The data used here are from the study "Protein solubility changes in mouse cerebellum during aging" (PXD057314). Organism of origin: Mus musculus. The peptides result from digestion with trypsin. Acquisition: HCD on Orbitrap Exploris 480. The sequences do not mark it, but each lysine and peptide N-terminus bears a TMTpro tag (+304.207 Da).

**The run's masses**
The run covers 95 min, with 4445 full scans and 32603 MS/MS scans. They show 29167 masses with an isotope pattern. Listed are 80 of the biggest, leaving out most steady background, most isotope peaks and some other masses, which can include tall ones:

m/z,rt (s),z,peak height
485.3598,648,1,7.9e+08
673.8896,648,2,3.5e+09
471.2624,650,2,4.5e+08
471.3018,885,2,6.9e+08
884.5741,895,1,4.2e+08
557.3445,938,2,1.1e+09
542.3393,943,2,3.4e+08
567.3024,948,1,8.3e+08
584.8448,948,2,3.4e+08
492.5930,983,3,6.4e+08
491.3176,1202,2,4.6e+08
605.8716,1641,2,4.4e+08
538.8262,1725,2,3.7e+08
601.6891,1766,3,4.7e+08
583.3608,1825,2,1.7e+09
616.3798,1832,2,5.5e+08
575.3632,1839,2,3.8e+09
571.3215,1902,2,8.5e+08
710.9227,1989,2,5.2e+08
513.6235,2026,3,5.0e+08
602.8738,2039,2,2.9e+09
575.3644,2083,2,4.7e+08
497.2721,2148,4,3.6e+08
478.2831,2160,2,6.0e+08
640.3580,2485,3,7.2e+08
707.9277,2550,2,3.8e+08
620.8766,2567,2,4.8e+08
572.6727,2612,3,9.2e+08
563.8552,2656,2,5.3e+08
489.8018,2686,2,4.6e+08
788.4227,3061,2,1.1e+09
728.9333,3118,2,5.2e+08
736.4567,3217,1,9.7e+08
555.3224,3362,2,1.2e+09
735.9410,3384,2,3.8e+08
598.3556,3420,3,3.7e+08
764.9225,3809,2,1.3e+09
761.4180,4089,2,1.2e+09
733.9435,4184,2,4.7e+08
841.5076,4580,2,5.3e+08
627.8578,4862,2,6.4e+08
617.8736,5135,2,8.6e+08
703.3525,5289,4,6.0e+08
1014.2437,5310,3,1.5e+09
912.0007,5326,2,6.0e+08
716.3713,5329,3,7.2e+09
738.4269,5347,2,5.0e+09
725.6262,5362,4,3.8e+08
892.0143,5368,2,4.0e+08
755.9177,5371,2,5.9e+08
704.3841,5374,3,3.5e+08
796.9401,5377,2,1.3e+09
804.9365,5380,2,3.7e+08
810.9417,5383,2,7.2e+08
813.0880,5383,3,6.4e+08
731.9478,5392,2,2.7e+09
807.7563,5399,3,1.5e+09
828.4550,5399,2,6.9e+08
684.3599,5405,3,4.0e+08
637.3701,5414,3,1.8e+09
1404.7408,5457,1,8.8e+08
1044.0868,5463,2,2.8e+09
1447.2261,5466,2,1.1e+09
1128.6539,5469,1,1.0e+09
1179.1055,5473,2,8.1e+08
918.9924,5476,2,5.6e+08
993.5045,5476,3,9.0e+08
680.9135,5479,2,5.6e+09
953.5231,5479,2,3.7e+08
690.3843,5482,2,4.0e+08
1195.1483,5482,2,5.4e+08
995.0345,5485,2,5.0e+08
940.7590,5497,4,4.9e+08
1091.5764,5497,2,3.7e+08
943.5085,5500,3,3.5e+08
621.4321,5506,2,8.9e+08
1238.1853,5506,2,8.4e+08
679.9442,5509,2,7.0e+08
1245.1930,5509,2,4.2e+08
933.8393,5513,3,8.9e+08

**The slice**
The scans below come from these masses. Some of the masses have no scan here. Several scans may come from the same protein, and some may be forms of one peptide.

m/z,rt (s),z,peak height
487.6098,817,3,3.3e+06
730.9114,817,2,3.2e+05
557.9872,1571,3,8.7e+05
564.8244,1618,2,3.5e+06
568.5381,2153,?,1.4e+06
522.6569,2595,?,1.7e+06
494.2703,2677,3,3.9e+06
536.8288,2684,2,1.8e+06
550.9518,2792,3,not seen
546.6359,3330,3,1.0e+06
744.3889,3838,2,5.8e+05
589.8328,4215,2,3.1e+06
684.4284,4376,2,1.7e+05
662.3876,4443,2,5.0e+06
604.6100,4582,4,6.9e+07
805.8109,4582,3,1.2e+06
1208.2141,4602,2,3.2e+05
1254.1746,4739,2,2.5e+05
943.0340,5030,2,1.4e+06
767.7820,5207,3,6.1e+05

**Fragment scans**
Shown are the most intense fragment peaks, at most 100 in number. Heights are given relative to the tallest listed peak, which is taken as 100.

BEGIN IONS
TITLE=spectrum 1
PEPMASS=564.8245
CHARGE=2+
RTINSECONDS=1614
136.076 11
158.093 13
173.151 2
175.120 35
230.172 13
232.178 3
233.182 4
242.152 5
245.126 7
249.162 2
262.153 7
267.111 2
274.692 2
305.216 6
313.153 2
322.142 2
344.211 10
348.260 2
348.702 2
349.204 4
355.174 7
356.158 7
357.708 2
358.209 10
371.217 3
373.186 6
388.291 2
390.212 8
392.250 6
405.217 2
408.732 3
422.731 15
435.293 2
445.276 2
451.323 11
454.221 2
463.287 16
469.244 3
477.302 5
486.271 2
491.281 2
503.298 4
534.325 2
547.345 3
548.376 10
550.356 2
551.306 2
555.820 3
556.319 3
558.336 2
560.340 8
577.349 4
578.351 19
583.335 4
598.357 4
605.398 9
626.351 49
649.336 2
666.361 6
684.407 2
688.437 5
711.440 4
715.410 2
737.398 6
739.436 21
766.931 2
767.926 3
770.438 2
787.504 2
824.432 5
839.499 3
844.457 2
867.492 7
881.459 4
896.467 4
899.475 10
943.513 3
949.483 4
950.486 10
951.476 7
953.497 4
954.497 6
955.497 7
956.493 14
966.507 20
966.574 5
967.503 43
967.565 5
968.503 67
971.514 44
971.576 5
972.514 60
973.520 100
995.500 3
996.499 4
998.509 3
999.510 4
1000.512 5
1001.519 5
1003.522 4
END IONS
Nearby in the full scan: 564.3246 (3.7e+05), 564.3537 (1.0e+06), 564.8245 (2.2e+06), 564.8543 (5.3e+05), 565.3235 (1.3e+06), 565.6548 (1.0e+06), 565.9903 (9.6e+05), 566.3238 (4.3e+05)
Fragment matches:
175.120: y1
262.153: y2
390.212: y3
503.298: y4
666.361: y5
737.398: y6
392.250: b1
463.287: b2
626.351: b3
739.436: b4
867.492: b5
158.093: y1-NH3
245.126: y2-NH3
373.186: y3-NH3
486.271: y4-NH3
649.336: y5-NH3
445.276: b2-H2O
435.293: a2
598.357: a3
711.440: a4
839.499: a5
555.820: prec-H2O²⁺
405.217: int YIQ
136.076: imm. Y
305.216: tag ion
556.319: prec-H2O²⁺ iso1
Shortlist:
1. SAYIQSR (99%)
Likely also present: ATTHEVM(+15.99)GPK/3 at m/z 565.65, with y1 451.323, b2 477.302, y2 548.376, b3 578.351, y3 605.398, b4 715.410, b5 844.457

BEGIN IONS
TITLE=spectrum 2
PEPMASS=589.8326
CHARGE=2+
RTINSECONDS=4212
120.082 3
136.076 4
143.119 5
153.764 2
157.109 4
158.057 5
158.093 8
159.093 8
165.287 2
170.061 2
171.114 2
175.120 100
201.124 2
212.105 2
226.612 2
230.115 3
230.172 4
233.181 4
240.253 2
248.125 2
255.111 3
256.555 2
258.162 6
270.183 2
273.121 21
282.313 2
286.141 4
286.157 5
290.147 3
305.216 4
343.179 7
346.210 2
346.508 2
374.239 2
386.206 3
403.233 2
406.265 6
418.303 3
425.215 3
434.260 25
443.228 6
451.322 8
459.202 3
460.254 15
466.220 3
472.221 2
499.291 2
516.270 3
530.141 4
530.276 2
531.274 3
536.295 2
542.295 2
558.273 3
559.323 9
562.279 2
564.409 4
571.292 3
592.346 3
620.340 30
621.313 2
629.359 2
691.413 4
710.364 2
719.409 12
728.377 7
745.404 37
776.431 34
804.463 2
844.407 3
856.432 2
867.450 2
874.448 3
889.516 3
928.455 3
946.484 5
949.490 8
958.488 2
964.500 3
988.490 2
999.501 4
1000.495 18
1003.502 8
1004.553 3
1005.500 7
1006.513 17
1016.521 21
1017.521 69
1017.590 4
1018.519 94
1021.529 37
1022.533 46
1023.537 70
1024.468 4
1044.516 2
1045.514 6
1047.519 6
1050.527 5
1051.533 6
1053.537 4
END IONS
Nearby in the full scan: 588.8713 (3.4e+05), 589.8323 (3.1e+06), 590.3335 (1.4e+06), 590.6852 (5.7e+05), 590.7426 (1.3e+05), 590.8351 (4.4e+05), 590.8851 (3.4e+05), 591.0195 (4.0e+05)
Fragment matches:
175.120: y1
290.147: y2
403.233: y3
460.254: y4
559.323: y5
745.404: y6
434.260: b1
620.340: b2
719.409: b3
776.431: b4
889.516: b5
1004.553: b6
157.109: y1-H2O
158.093: y1-NH3
273.121: y2-NH3
386.206: y3-NH3
443.228: y4-NH3
542.295: y5-NH3
728.377: y6-NH3
406.265: a1
592.346: a2
691.413: a3
270.183: int VGI
286.141: int GID
343.179: int WVG
159.093: imm. W
305.216: tag ion
Shortlist:
1. EWVGIDR (99%)

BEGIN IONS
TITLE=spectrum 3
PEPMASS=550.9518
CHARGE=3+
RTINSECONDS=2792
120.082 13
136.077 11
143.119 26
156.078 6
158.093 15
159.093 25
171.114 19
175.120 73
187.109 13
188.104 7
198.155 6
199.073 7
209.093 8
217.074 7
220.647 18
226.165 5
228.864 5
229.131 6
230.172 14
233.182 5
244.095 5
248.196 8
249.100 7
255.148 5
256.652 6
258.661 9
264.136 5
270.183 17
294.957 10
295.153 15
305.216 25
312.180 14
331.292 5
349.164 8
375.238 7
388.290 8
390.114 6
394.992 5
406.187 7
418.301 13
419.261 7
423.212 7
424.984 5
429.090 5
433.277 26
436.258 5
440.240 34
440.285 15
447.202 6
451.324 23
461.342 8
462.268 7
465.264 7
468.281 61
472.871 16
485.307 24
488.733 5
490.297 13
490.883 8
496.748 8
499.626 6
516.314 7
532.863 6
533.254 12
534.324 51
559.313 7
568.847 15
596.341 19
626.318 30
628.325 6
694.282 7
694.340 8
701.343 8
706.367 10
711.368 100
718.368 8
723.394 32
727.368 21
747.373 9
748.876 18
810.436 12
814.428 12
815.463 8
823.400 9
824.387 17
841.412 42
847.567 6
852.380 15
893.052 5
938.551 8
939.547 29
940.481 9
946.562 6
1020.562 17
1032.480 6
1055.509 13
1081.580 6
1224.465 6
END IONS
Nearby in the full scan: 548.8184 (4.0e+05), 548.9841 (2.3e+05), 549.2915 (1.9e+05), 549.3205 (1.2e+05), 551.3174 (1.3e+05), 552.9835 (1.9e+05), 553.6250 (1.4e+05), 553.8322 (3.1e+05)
Fragment matches:
175.120: y1
312.180: y2
440.240: y3
626.318: y4
727.368: y5
841.412: y6
940.481: y7
1055.509: y8
468.281: b1
596.341: b2
711.368: b3
810.436: b4
158.093: y1-NH3
295.153: y2-NH3
423.212: y3-NH3
823.400: y6-H2O
824.387: y6-NH3
694.340: b3-NH3
440.285: a1
244.095: int QD
136.077: imm. Y
159.093: imm. W
305.216: tag ion
Shortlist:
1. YQDVNTWQHR (99%)

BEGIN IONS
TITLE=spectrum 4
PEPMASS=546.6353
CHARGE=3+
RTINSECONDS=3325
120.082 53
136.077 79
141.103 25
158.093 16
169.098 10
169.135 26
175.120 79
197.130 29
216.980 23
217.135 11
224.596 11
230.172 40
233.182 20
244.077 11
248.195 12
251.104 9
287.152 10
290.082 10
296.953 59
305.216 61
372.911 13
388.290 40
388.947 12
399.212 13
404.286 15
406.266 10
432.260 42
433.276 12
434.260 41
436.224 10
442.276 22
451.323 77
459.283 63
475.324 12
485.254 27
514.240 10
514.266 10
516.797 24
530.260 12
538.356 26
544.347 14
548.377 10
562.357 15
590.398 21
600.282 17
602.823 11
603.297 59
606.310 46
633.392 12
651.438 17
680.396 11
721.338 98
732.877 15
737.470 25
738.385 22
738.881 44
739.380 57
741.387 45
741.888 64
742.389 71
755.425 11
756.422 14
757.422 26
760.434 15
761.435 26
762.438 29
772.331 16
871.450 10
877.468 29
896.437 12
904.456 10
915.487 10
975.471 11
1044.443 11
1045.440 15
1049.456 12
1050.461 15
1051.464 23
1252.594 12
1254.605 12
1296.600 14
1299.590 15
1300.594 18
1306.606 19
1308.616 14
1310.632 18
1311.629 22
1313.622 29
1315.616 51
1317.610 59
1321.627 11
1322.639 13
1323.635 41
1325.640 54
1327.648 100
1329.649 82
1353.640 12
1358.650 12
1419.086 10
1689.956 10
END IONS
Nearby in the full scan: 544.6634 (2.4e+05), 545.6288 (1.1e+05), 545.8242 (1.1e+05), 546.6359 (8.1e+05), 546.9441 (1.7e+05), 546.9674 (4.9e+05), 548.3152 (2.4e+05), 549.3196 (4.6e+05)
Fragment matches:
451.323: y1
459.283: y4²⁺
516.797: y5²⁺
602.823: y7²⁺
434.260: b1
606.310: b3
721.338: b4
590.398: y2-NH3
737.470: y3-NH3
406.266: a1
120.082: imm. F
136.077: imm. Y
305.216: tag ion
Shortlist:
1. EGDDYFRK (90%)

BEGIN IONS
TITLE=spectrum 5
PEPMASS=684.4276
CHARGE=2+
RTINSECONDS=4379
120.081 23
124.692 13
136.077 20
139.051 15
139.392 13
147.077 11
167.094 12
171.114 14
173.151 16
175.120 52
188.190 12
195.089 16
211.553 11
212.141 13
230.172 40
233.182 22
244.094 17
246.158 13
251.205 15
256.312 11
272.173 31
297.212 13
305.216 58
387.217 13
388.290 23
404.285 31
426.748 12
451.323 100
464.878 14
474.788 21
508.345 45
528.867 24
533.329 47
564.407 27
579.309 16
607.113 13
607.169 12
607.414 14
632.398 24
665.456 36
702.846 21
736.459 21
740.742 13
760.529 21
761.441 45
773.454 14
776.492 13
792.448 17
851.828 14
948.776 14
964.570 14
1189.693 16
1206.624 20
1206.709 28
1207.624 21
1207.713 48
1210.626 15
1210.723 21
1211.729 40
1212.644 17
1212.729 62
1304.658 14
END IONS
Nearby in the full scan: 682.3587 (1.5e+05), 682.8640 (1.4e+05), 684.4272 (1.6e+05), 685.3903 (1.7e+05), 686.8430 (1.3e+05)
Fragment matches:
451.323: y1
508.345: y2
607.414: y3
736.459: y4
964.570: y6
404.285: b1
533.329: b2
632.398: b3
761.441: b4
305.216: tag ion
Shortlist:
1. VEVEVGK (85%)

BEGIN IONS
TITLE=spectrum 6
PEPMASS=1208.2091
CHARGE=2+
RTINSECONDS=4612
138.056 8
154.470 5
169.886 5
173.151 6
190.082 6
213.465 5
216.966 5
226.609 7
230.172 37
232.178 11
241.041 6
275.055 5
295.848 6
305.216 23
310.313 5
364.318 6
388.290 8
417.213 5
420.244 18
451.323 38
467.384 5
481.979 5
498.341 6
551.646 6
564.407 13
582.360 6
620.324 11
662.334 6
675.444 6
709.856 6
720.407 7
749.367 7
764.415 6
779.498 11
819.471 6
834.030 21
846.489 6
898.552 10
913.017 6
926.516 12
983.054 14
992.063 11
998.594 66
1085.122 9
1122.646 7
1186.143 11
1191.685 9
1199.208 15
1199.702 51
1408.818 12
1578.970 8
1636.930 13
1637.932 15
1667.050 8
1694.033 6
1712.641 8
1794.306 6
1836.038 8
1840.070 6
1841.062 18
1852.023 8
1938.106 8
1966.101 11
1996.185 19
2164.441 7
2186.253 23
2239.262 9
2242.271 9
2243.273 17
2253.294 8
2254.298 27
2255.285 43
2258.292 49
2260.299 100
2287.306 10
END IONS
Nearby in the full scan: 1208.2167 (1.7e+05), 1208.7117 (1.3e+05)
Fragment matches:
451.323: y1
564.407: y2
779.498: y4
582.360: y7²⁺
1667.050: y9
834.030: y9²⁺
898.552: y10²⁺
1996.185: y12
998.594: y12²⁺
420.244: b1
620.324: b3
749.367: b4
1408.818: b7
1636.930: b9
1852.023: b11
926.516: b11²⁺
983.054: b12²⁺
675.444: y3-NH3
1199.208: prec-H2O²⁺
1199.702: prec-NH3²⁺
305.216: tag ion
1637.932: b9 iso1
Shortlist:
1. DAEEAKRVESQLK (98%)

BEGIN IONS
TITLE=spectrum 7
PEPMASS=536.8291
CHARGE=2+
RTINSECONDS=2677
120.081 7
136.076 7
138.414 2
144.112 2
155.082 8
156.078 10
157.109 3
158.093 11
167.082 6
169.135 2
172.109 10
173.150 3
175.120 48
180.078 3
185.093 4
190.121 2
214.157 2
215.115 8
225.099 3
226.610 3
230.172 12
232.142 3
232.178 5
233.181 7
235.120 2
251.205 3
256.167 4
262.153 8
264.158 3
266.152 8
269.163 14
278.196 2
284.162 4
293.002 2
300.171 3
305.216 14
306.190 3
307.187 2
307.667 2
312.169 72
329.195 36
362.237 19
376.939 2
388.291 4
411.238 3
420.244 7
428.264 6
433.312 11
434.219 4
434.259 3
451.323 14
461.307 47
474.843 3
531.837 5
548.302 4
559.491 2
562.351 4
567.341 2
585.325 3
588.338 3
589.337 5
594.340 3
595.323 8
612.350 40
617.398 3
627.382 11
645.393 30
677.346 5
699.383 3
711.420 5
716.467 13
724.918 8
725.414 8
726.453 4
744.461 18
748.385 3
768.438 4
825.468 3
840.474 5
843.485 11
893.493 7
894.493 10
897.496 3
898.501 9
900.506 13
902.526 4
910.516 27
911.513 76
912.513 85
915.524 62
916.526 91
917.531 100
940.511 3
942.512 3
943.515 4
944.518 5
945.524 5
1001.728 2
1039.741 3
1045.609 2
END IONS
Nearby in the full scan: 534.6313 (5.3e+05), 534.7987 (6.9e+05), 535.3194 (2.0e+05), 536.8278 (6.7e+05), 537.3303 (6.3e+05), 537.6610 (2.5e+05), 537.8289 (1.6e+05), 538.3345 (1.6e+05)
Fragment matches:
175.120: y1
232.142: y2
329.195: y3
428.264: y4
612.350: y6
711.420: y7
362.237: b1
461.307: b2
645.393: b4
744.461: b5
157.109: y1-H2O
158.093: y1-NH3
215.115: y2-NH3
312.169: y3-NH3
411.238: y4-NH3
594.340: y6-H2O
595.323: y6-NH3
627.382: b4-H2O
726.453: b5-H2O
433.312: a2
617.398: a4
716.467: a5
266.152: int VPS-H2O
284.162: int VPS
305.216: tag ion
Shortlist:
1. GVPSVPGR (99%)

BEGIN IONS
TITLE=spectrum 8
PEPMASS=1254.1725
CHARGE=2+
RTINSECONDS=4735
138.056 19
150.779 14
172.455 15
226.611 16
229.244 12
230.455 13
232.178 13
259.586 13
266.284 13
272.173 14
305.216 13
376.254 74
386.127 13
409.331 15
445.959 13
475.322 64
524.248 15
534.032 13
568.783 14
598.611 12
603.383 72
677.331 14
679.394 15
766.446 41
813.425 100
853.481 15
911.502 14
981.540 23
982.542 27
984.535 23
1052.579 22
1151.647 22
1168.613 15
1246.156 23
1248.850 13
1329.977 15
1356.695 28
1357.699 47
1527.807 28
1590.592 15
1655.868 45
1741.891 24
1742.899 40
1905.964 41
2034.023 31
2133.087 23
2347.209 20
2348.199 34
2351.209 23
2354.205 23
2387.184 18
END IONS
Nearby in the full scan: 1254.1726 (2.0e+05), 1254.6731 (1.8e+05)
Fragment matches:
272.173: y2
813.425: y9
1168.613: y14
1356.695: y16
1741.891: y21
376.254: b1
475.322: b2
603.383: b3
766.446: b4
853.481: b5
981.540: b7
1052.579: b8
1151.647: b9
305.216: tag ion
982.542: b7 iso1
1742.899: y21 iso1
Shortlist:
1. AVQYSGAAVTSGGAAVPSGGAATPR (90%)

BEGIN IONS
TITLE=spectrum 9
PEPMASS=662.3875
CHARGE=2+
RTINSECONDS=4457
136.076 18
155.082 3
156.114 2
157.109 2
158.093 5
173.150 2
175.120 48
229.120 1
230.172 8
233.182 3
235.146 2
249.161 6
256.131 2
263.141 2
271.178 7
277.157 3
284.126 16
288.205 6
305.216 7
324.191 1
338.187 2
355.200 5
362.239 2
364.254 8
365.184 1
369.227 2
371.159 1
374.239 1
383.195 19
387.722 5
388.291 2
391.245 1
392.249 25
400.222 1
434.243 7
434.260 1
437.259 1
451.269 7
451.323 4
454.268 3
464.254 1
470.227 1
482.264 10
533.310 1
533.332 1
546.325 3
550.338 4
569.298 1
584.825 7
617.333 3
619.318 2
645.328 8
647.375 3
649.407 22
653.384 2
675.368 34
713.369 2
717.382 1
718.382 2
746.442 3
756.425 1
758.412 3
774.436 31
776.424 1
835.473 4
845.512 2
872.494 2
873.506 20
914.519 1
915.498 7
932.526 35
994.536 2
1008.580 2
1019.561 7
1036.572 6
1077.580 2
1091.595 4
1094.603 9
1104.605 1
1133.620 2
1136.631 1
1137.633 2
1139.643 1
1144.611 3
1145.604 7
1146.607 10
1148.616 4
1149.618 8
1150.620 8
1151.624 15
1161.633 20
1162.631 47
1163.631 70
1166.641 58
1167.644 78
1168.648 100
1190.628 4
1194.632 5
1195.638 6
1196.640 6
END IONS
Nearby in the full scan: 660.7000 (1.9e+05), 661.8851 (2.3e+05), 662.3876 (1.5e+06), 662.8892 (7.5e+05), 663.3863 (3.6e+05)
Fragment matches:
175.120: y1
288.205: y2
451.269: y3
550.338: y4
649.407: y5
835.473: y7
932.526: y8
392.249: b1
546.325: b3
675.368: b4
774.436: b5
873.506: b6
1036.572: b7
157.109: y1-H2O
158.093: y1-NH3
271.178: y2-NH3
434.243: y3-NH3
533.310: y4-NH3
914.519: y8-H2O
915.498: y8-NH3
756.425: b5-H2O
364.254: a1
647.375: a4
746.442: a5
845.512: a6
1008.580: a7
653.384: prec-H2O²⁺
284.126: int PGE
383.195: int PGEV
482.264: int PGEVV
645.328: int PGEVVY
136.076: imm. Y
305.216: tag ion
Shortlist:
1. SPGEVVYLR (99%)

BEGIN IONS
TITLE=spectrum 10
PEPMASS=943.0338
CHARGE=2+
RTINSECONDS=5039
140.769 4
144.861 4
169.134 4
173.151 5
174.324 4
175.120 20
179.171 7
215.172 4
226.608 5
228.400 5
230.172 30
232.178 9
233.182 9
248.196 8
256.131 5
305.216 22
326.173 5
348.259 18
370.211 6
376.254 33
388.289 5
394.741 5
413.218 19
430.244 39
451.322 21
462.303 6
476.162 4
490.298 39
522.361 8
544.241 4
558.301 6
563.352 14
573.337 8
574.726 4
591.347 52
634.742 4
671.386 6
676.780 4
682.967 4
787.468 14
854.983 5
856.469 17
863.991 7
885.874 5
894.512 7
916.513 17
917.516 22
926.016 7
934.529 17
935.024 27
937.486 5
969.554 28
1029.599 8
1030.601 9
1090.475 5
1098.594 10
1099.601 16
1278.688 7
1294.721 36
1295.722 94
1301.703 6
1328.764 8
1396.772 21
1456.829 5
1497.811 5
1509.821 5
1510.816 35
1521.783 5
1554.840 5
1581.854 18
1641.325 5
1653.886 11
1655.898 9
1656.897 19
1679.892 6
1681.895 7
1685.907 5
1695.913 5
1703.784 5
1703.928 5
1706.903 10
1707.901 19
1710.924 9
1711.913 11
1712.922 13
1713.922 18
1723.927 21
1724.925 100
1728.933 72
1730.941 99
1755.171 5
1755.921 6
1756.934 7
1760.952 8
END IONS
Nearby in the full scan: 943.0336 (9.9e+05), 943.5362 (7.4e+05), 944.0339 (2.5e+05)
Fragment matches:
175.120: y1
430.244: y4
558.301: y5
671.386: y6
856.469: y8
969.554: y9
1098.594: y10
1294.721: y12
1509.821: y14
376.254: b1
490.298: b2
591.347: b3
787.468: b5
916.513: b6
1029.599: b7
413.218: y4-NH3
573.337: b3-H2O
348.259: a1
462.303: a2
563.352: a3
256.131: int PAS
326.173: int PVE
370.211: int QLQ
305.216: tag ion
1030.601: b7 iso1
Shortlist:
1. ANTPVEIGQLQPASR (99%)

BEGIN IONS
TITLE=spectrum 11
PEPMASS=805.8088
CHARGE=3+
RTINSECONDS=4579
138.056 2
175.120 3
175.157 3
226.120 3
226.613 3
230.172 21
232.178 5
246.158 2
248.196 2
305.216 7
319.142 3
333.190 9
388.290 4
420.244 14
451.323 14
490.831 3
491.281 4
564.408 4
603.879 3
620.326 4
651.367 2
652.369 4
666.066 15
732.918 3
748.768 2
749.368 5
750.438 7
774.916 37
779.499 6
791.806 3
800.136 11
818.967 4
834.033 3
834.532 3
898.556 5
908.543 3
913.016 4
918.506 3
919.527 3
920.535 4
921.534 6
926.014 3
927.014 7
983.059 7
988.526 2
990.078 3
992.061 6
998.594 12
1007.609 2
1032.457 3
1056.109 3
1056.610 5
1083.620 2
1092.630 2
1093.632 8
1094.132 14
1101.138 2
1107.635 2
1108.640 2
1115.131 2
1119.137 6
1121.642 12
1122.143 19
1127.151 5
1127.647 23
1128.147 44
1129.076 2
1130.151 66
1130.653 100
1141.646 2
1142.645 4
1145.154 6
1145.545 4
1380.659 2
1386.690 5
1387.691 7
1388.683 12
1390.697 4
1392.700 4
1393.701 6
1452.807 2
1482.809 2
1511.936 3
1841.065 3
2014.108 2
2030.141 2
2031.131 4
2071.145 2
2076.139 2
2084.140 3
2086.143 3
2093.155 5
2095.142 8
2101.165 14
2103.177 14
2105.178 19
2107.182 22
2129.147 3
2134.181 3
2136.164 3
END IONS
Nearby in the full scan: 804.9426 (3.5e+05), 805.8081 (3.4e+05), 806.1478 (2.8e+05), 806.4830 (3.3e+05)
Same neutral mass as scan 6, in a different charge state. Shared peaks include scan 6's b4, b12²⁺, y1, y2, y4, y9²⁺, y10²⁺ and y12²⁺.
Fragment matches:
451.323: y1
564.408: y2
779.499: y4
908.543: y5
1007.609: y6
834.033: y9²⁺
898.556: y10²⁺
998.594: y12²⁺
666.066: y12³⁺
420.244: b1
491.281: b2
620.326: b3
749.368: b4
818.967: b9²⁺
983.059: b12²⁺
990.078: y12-NH3²⁺
800.136: prec-NH3³⁺
305.216: tag ion
834.532: y9²⁺ iso1
Shortlist:
1. DAEEAKRVESQLK (90%)

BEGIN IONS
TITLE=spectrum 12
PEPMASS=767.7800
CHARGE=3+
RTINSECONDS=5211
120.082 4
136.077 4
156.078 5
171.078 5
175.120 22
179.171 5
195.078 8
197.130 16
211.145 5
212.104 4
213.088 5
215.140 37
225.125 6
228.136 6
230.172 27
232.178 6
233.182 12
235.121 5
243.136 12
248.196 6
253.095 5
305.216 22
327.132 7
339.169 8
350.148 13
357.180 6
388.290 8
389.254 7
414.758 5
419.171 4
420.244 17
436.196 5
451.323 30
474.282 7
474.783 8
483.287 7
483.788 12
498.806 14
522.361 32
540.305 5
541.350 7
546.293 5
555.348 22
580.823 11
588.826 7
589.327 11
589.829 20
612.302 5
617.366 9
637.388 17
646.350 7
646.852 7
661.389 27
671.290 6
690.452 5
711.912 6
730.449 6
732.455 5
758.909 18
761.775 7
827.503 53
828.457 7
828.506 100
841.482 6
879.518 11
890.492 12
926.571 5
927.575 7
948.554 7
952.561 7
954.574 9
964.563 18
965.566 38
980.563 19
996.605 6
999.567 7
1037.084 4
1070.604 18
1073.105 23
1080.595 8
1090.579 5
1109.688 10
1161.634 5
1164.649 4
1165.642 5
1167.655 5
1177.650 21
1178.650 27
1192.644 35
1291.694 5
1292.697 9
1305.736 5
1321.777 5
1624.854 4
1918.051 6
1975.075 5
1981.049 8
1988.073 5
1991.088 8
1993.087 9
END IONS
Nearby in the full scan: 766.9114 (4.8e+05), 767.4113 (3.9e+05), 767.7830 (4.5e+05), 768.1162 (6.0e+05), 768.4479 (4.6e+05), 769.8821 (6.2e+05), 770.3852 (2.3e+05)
Fragment matches:
451.323: y1
522.361: y2
637.388: y3
879.518: y5
980.563: y6
1192.644: y8
1305.736: y9
420.244: b1
996.605: b4
498.806: b4²⁺
1109.688: b5
555.348: b5²⁺
1321.777: b7
661.389: b7²⁺
711.912: b8²⁺
890.492: b11²⁺
546.293: b3-H2O
761.775: prec-H2O³⁺
671.290: int PDTLED
690.452: int SGKL
305.216: tag ion
Shortlist:
1. DSGKLPDTLEDAK (99%)

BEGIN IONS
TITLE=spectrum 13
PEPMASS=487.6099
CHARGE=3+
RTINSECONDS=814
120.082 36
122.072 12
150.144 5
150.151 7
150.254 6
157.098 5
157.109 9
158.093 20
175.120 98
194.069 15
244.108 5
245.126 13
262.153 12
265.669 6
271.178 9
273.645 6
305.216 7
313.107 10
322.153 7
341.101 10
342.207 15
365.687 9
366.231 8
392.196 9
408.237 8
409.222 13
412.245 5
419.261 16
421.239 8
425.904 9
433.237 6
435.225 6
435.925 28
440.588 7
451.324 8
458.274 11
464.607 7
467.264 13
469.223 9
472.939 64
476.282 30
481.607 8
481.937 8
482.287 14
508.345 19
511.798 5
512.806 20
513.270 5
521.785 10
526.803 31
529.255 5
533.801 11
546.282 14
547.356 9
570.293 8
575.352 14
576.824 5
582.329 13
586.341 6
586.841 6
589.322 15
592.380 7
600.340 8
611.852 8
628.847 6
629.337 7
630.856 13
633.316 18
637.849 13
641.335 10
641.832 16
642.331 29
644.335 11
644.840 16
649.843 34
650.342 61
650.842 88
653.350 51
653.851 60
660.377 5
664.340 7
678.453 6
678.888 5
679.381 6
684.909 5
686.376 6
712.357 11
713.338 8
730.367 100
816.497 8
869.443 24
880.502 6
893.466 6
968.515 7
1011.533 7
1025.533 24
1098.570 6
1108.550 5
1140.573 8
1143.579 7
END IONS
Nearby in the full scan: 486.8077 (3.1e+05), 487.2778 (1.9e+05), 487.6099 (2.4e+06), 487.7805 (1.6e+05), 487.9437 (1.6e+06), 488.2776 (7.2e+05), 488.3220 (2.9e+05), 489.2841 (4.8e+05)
Fragment matches:
175.120: y1
262.153: y2
409.222: y3
546.282: y4
273.645: y4²⁺
633.316: y5
730.367: y6
365.687: y6²⁺
521.785: y9²⁺
419.261: b1
476.282: b2
575.352: b3
366.231: b4²⁺
458.274: b6²⁺
526.803: b7²⁺
600.340: b8²⁺
157.109: y1-H2O
158.093: y1-NH3
245.126: y2-NH3
392.196: y3-NH3
529.255: y4-NH3
712.357: y6-H2O
713.338: y6-NH3
869.443: y7-NH3
435.225: y7-NH3²⁺
968.515: y8-NH3
1025.533: y9-NH3
513.270: y9-NH3²⁺
547.356: a3
481.607: prec-H2O³⁺
481.937: prec-NH3³⁺
322.153: int PSH
469.223: int PSHF
120.082: imm. F
305.216: tag ion
Shortlist:
1. NGVRPSHFSR (99%)

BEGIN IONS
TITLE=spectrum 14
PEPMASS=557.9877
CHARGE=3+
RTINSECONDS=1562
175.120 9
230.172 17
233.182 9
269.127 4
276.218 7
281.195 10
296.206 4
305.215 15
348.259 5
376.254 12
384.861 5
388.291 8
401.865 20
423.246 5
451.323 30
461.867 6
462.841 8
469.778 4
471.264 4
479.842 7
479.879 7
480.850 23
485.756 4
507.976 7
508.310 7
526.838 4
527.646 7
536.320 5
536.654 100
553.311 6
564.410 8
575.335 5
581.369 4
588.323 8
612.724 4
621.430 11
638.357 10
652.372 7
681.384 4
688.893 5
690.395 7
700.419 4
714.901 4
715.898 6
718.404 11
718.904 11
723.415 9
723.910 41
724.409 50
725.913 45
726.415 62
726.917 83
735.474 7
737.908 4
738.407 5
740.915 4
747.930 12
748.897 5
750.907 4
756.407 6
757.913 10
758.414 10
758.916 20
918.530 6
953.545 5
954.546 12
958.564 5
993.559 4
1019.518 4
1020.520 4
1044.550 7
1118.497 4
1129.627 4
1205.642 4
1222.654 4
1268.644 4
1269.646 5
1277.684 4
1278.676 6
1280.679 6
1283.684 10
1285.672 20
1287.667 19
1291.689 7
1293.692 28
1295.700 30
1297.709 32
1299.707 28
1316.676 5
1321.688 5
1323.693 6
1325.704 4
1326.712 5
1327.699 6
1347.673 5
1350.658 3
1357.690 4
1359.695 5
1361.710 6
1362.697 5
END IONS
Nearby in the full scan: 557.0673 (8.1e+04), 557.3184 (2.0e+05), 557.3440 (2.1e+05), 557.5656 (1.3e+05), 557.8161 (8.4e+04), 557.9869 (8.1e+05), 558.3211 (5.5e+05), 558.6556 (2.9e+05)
Fragment matches:
451.323: y1
564.410: y2
621.430: y3
735.474: y4
993.559: y6
575.335: y7²⁺
376.254: b1
1044.550: b7-CH4SO
348.259: a1
536.654: prec-CH4SO³⁺
305.215: tag ion
Shortlist:
1. AM(+15.99)REENGLK (90%)

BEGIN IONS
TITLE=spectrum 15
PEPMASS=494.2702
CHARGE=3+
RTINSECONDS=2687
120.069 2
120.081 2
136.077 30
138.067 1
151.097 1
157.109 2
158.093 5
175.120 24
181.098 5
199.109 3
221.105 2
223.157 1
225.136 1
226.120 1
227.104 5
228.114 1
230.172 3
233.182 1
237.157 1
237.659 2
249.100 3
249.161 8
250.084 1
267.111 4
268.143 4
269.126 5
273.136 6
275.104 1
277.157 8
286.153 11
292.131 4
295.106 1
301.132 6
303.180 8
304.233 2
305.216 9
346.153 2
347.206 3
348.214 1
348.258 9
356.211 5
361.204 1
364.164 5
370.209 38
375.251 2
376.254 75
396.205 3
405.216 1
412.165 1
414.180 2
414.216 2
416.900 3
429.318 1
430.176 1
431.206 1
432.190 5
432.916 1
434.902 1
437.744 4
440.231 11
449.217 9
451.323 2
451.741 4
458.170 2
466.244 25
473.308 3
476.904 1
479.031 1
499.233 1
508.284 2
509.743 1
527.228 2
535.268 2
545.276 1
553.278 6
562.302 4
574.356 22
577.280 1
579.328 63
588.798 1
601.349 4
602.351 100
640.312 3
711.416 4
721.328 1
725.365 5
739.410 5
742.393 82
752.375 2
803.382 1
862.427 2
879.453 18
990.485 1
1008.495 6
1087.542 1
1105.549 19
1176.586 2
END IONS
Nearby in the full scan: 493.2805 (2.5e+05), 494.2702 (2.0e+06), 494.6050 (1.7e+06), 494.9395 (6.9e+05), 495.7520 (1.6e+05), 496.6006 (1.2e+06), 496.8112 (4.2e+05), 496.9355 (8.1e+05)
Fragment matches:
175.120: y1
303.180: y2
466.244: y3
579.328: y4
742.393: y5
879.453: y6
440.231: y6²⁺
1008.495: y7
1105.549: y8
553.278: y8²⁺
376.254: b1
473.308: b2
602.351: b3
739.410: b4
370.209: b4²⁺
451.741: b5²⁺
508.284: b6²⁺
157.109: y1-H2O
158.093: y1-NH3
286.153: y2-NH3
449.217: y3-NH3
562.302: y4-NH3
725.365: y5-NH3
862.427: y6-NH3
990.485: y7-H2O
1087.542: y8-H2O
361.204: b4-H2O²⁺
348.258: a1
574.356: a3
711.416: a4
199.109: int PE-CO
227.104: int PE
249.100: int EH-H2O
249.161: int YL-CO
267.111: int EH
273.136: int HY-CO
277.157: int YL
292.131: int YQ
301.132: int HY
346.153: int PEH-H2O
364.164: int PEH
405.216: int LYQ
412.165: int EHY-H2O
414.216: int HYL
430.176: int EHY
527.228: int PEHY
577.280: int HYLY
640.312: int PEHYL
803.382: int PEHYLY
136.077: imm. Y
305.216: tag ion
Shortlist:
1. APEHYLYQR (99%)

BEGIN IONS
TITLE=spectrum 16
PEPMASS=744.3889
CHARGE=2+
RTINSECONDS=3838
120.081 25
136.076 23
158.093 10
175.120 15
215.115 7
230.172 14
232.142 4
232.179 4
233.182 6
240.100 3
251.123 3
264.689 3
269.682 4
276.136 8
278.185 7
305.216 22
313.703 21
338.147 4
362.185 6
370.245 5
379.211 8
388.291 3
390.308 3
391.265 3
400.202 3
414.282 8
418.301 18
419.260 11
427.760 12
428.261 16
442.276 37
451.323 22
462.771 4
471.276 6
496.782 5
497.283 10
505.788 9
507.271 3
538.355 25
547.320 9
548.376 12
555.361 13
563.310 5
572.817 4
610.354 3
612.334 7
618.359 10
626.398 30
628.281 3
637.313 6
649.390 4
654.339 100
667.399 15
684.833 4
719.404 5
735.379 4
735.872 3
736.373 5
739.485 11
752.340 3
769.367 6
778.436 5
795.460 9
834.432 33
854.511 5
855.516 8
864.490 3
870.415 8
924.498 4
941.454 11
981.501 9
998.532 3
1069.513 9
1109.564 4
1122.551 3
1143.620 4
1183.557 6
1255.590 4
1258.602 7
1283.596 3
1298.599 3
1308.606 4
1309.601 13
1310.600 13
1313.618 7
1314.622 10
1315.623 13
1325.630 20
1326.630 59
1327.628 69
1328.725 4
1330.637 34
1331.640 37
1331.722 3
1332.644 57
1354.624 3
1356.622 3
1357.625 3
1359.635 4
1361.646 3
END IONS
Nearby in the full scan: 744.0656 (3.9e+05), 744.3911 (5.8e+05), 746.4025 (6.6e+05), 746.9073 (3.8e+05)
Fragment matches:
175.120: y1
232.142: y2
379.211: y3
507.271: y4
654.339: y5
769.367: y6
870.415: y7
941.454: y8
1069.513: y9
419.260: b1
547.320: b2
618.359: b3
719.404: b4
834.432: b5
981.501: b6
1109.564: b7
158.093: y1-NH3
215.115: y2-NH3
362.185: y3-NH3
637.313: y5-NH3
752.340: y6-NH3
391.265: a1
735.379: prec-H2O²⁺
735.872: prec-NH3²⁺
120.081: imm. F
305.216: tag ion
736.373: prec-NH3²⁺ iso1
Shortlist:
1. NQATDFQFGR (99%)
Likely also present: HLAIDSSNYEQESK/3 at m/z 743.73, with y1 451.323, y2 538.355, b2 555.361, b3 626.398, y3 667.399, b4 739.485, y4 795.460, b5 854.511, y5 924.498

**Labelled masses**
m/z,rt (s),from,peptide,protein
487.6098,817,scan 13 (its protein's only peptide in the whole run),NGVRPSHFSR,Rps19 (rests on one peptide)
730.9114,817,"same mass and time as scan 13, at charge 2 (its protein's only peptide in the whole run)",NGVRPSHFSR,Rps19 (rests on one peptide)
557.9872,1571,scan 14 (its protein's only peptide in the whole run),AM(+15.99)REENGLK,Glul (rests on one peptide)
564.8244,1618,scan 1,SAYIQSR,Astn2
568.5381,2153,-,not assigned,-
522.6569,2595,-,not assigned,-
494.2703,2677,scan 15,APEHYLYQR,Cnnm1
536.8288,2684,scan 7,GVPSVPGR,Armcx2
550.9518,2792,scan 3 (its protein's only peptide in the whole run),YQDVNTWQHR,Pomk (rests on one peptide)
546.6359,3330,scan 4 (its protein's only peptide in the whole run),EGDDYFRK,Rhpn2 (rests on one peptide)
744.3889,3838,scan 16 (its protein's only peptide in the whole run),NQATDFQFGR,Tmem63c (rests on one peptide)
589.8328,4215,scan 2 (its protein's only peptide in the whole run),EWVGIDR,Rrp1 (rests on one peptide)
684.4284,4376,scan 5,VEVEVGK,Cnnm1
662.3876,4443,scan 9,SPGEVVYLR,Cnnm1
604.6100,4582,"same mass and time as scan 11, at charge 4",DAEEAKRVESQLK,Got2
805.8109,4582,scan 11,DAEEAKRVESQLK,Got2
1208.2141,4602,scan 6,DAEEAKRVESQLK,Got2
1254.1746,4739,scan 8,AVQYSGAAVTSGGAAVPSGGAATPR,Armcx2
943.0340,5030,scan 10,ANTPVEIGQLQPASR,Astn2
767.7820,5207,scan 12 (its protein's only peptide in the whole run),DSGKLPDTLEDAK,Wbp4 (rests on one peptide)

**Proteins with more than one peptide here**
- Scans 1 and 10: 2 peptides of Astrotactin-2 (Astn2, Q80Z10). These scans cover residues 373-387 and 1296-1302 of its 1352 residues.
- Scans 5, 9 and 15: 3 peptides of Metal transporter CNNM1 (Cnnm1, Q0GA42). These scans cover residues 656-664, 679-685 and 850-858 of its 951 residues.
- Scans 7 and 8: 2 peptides of Armadillo repeat-containing X-linked protein 2 (Armcx2, Q6A058). These scans cover residues 287-294 and 319-343 of its 784 residues.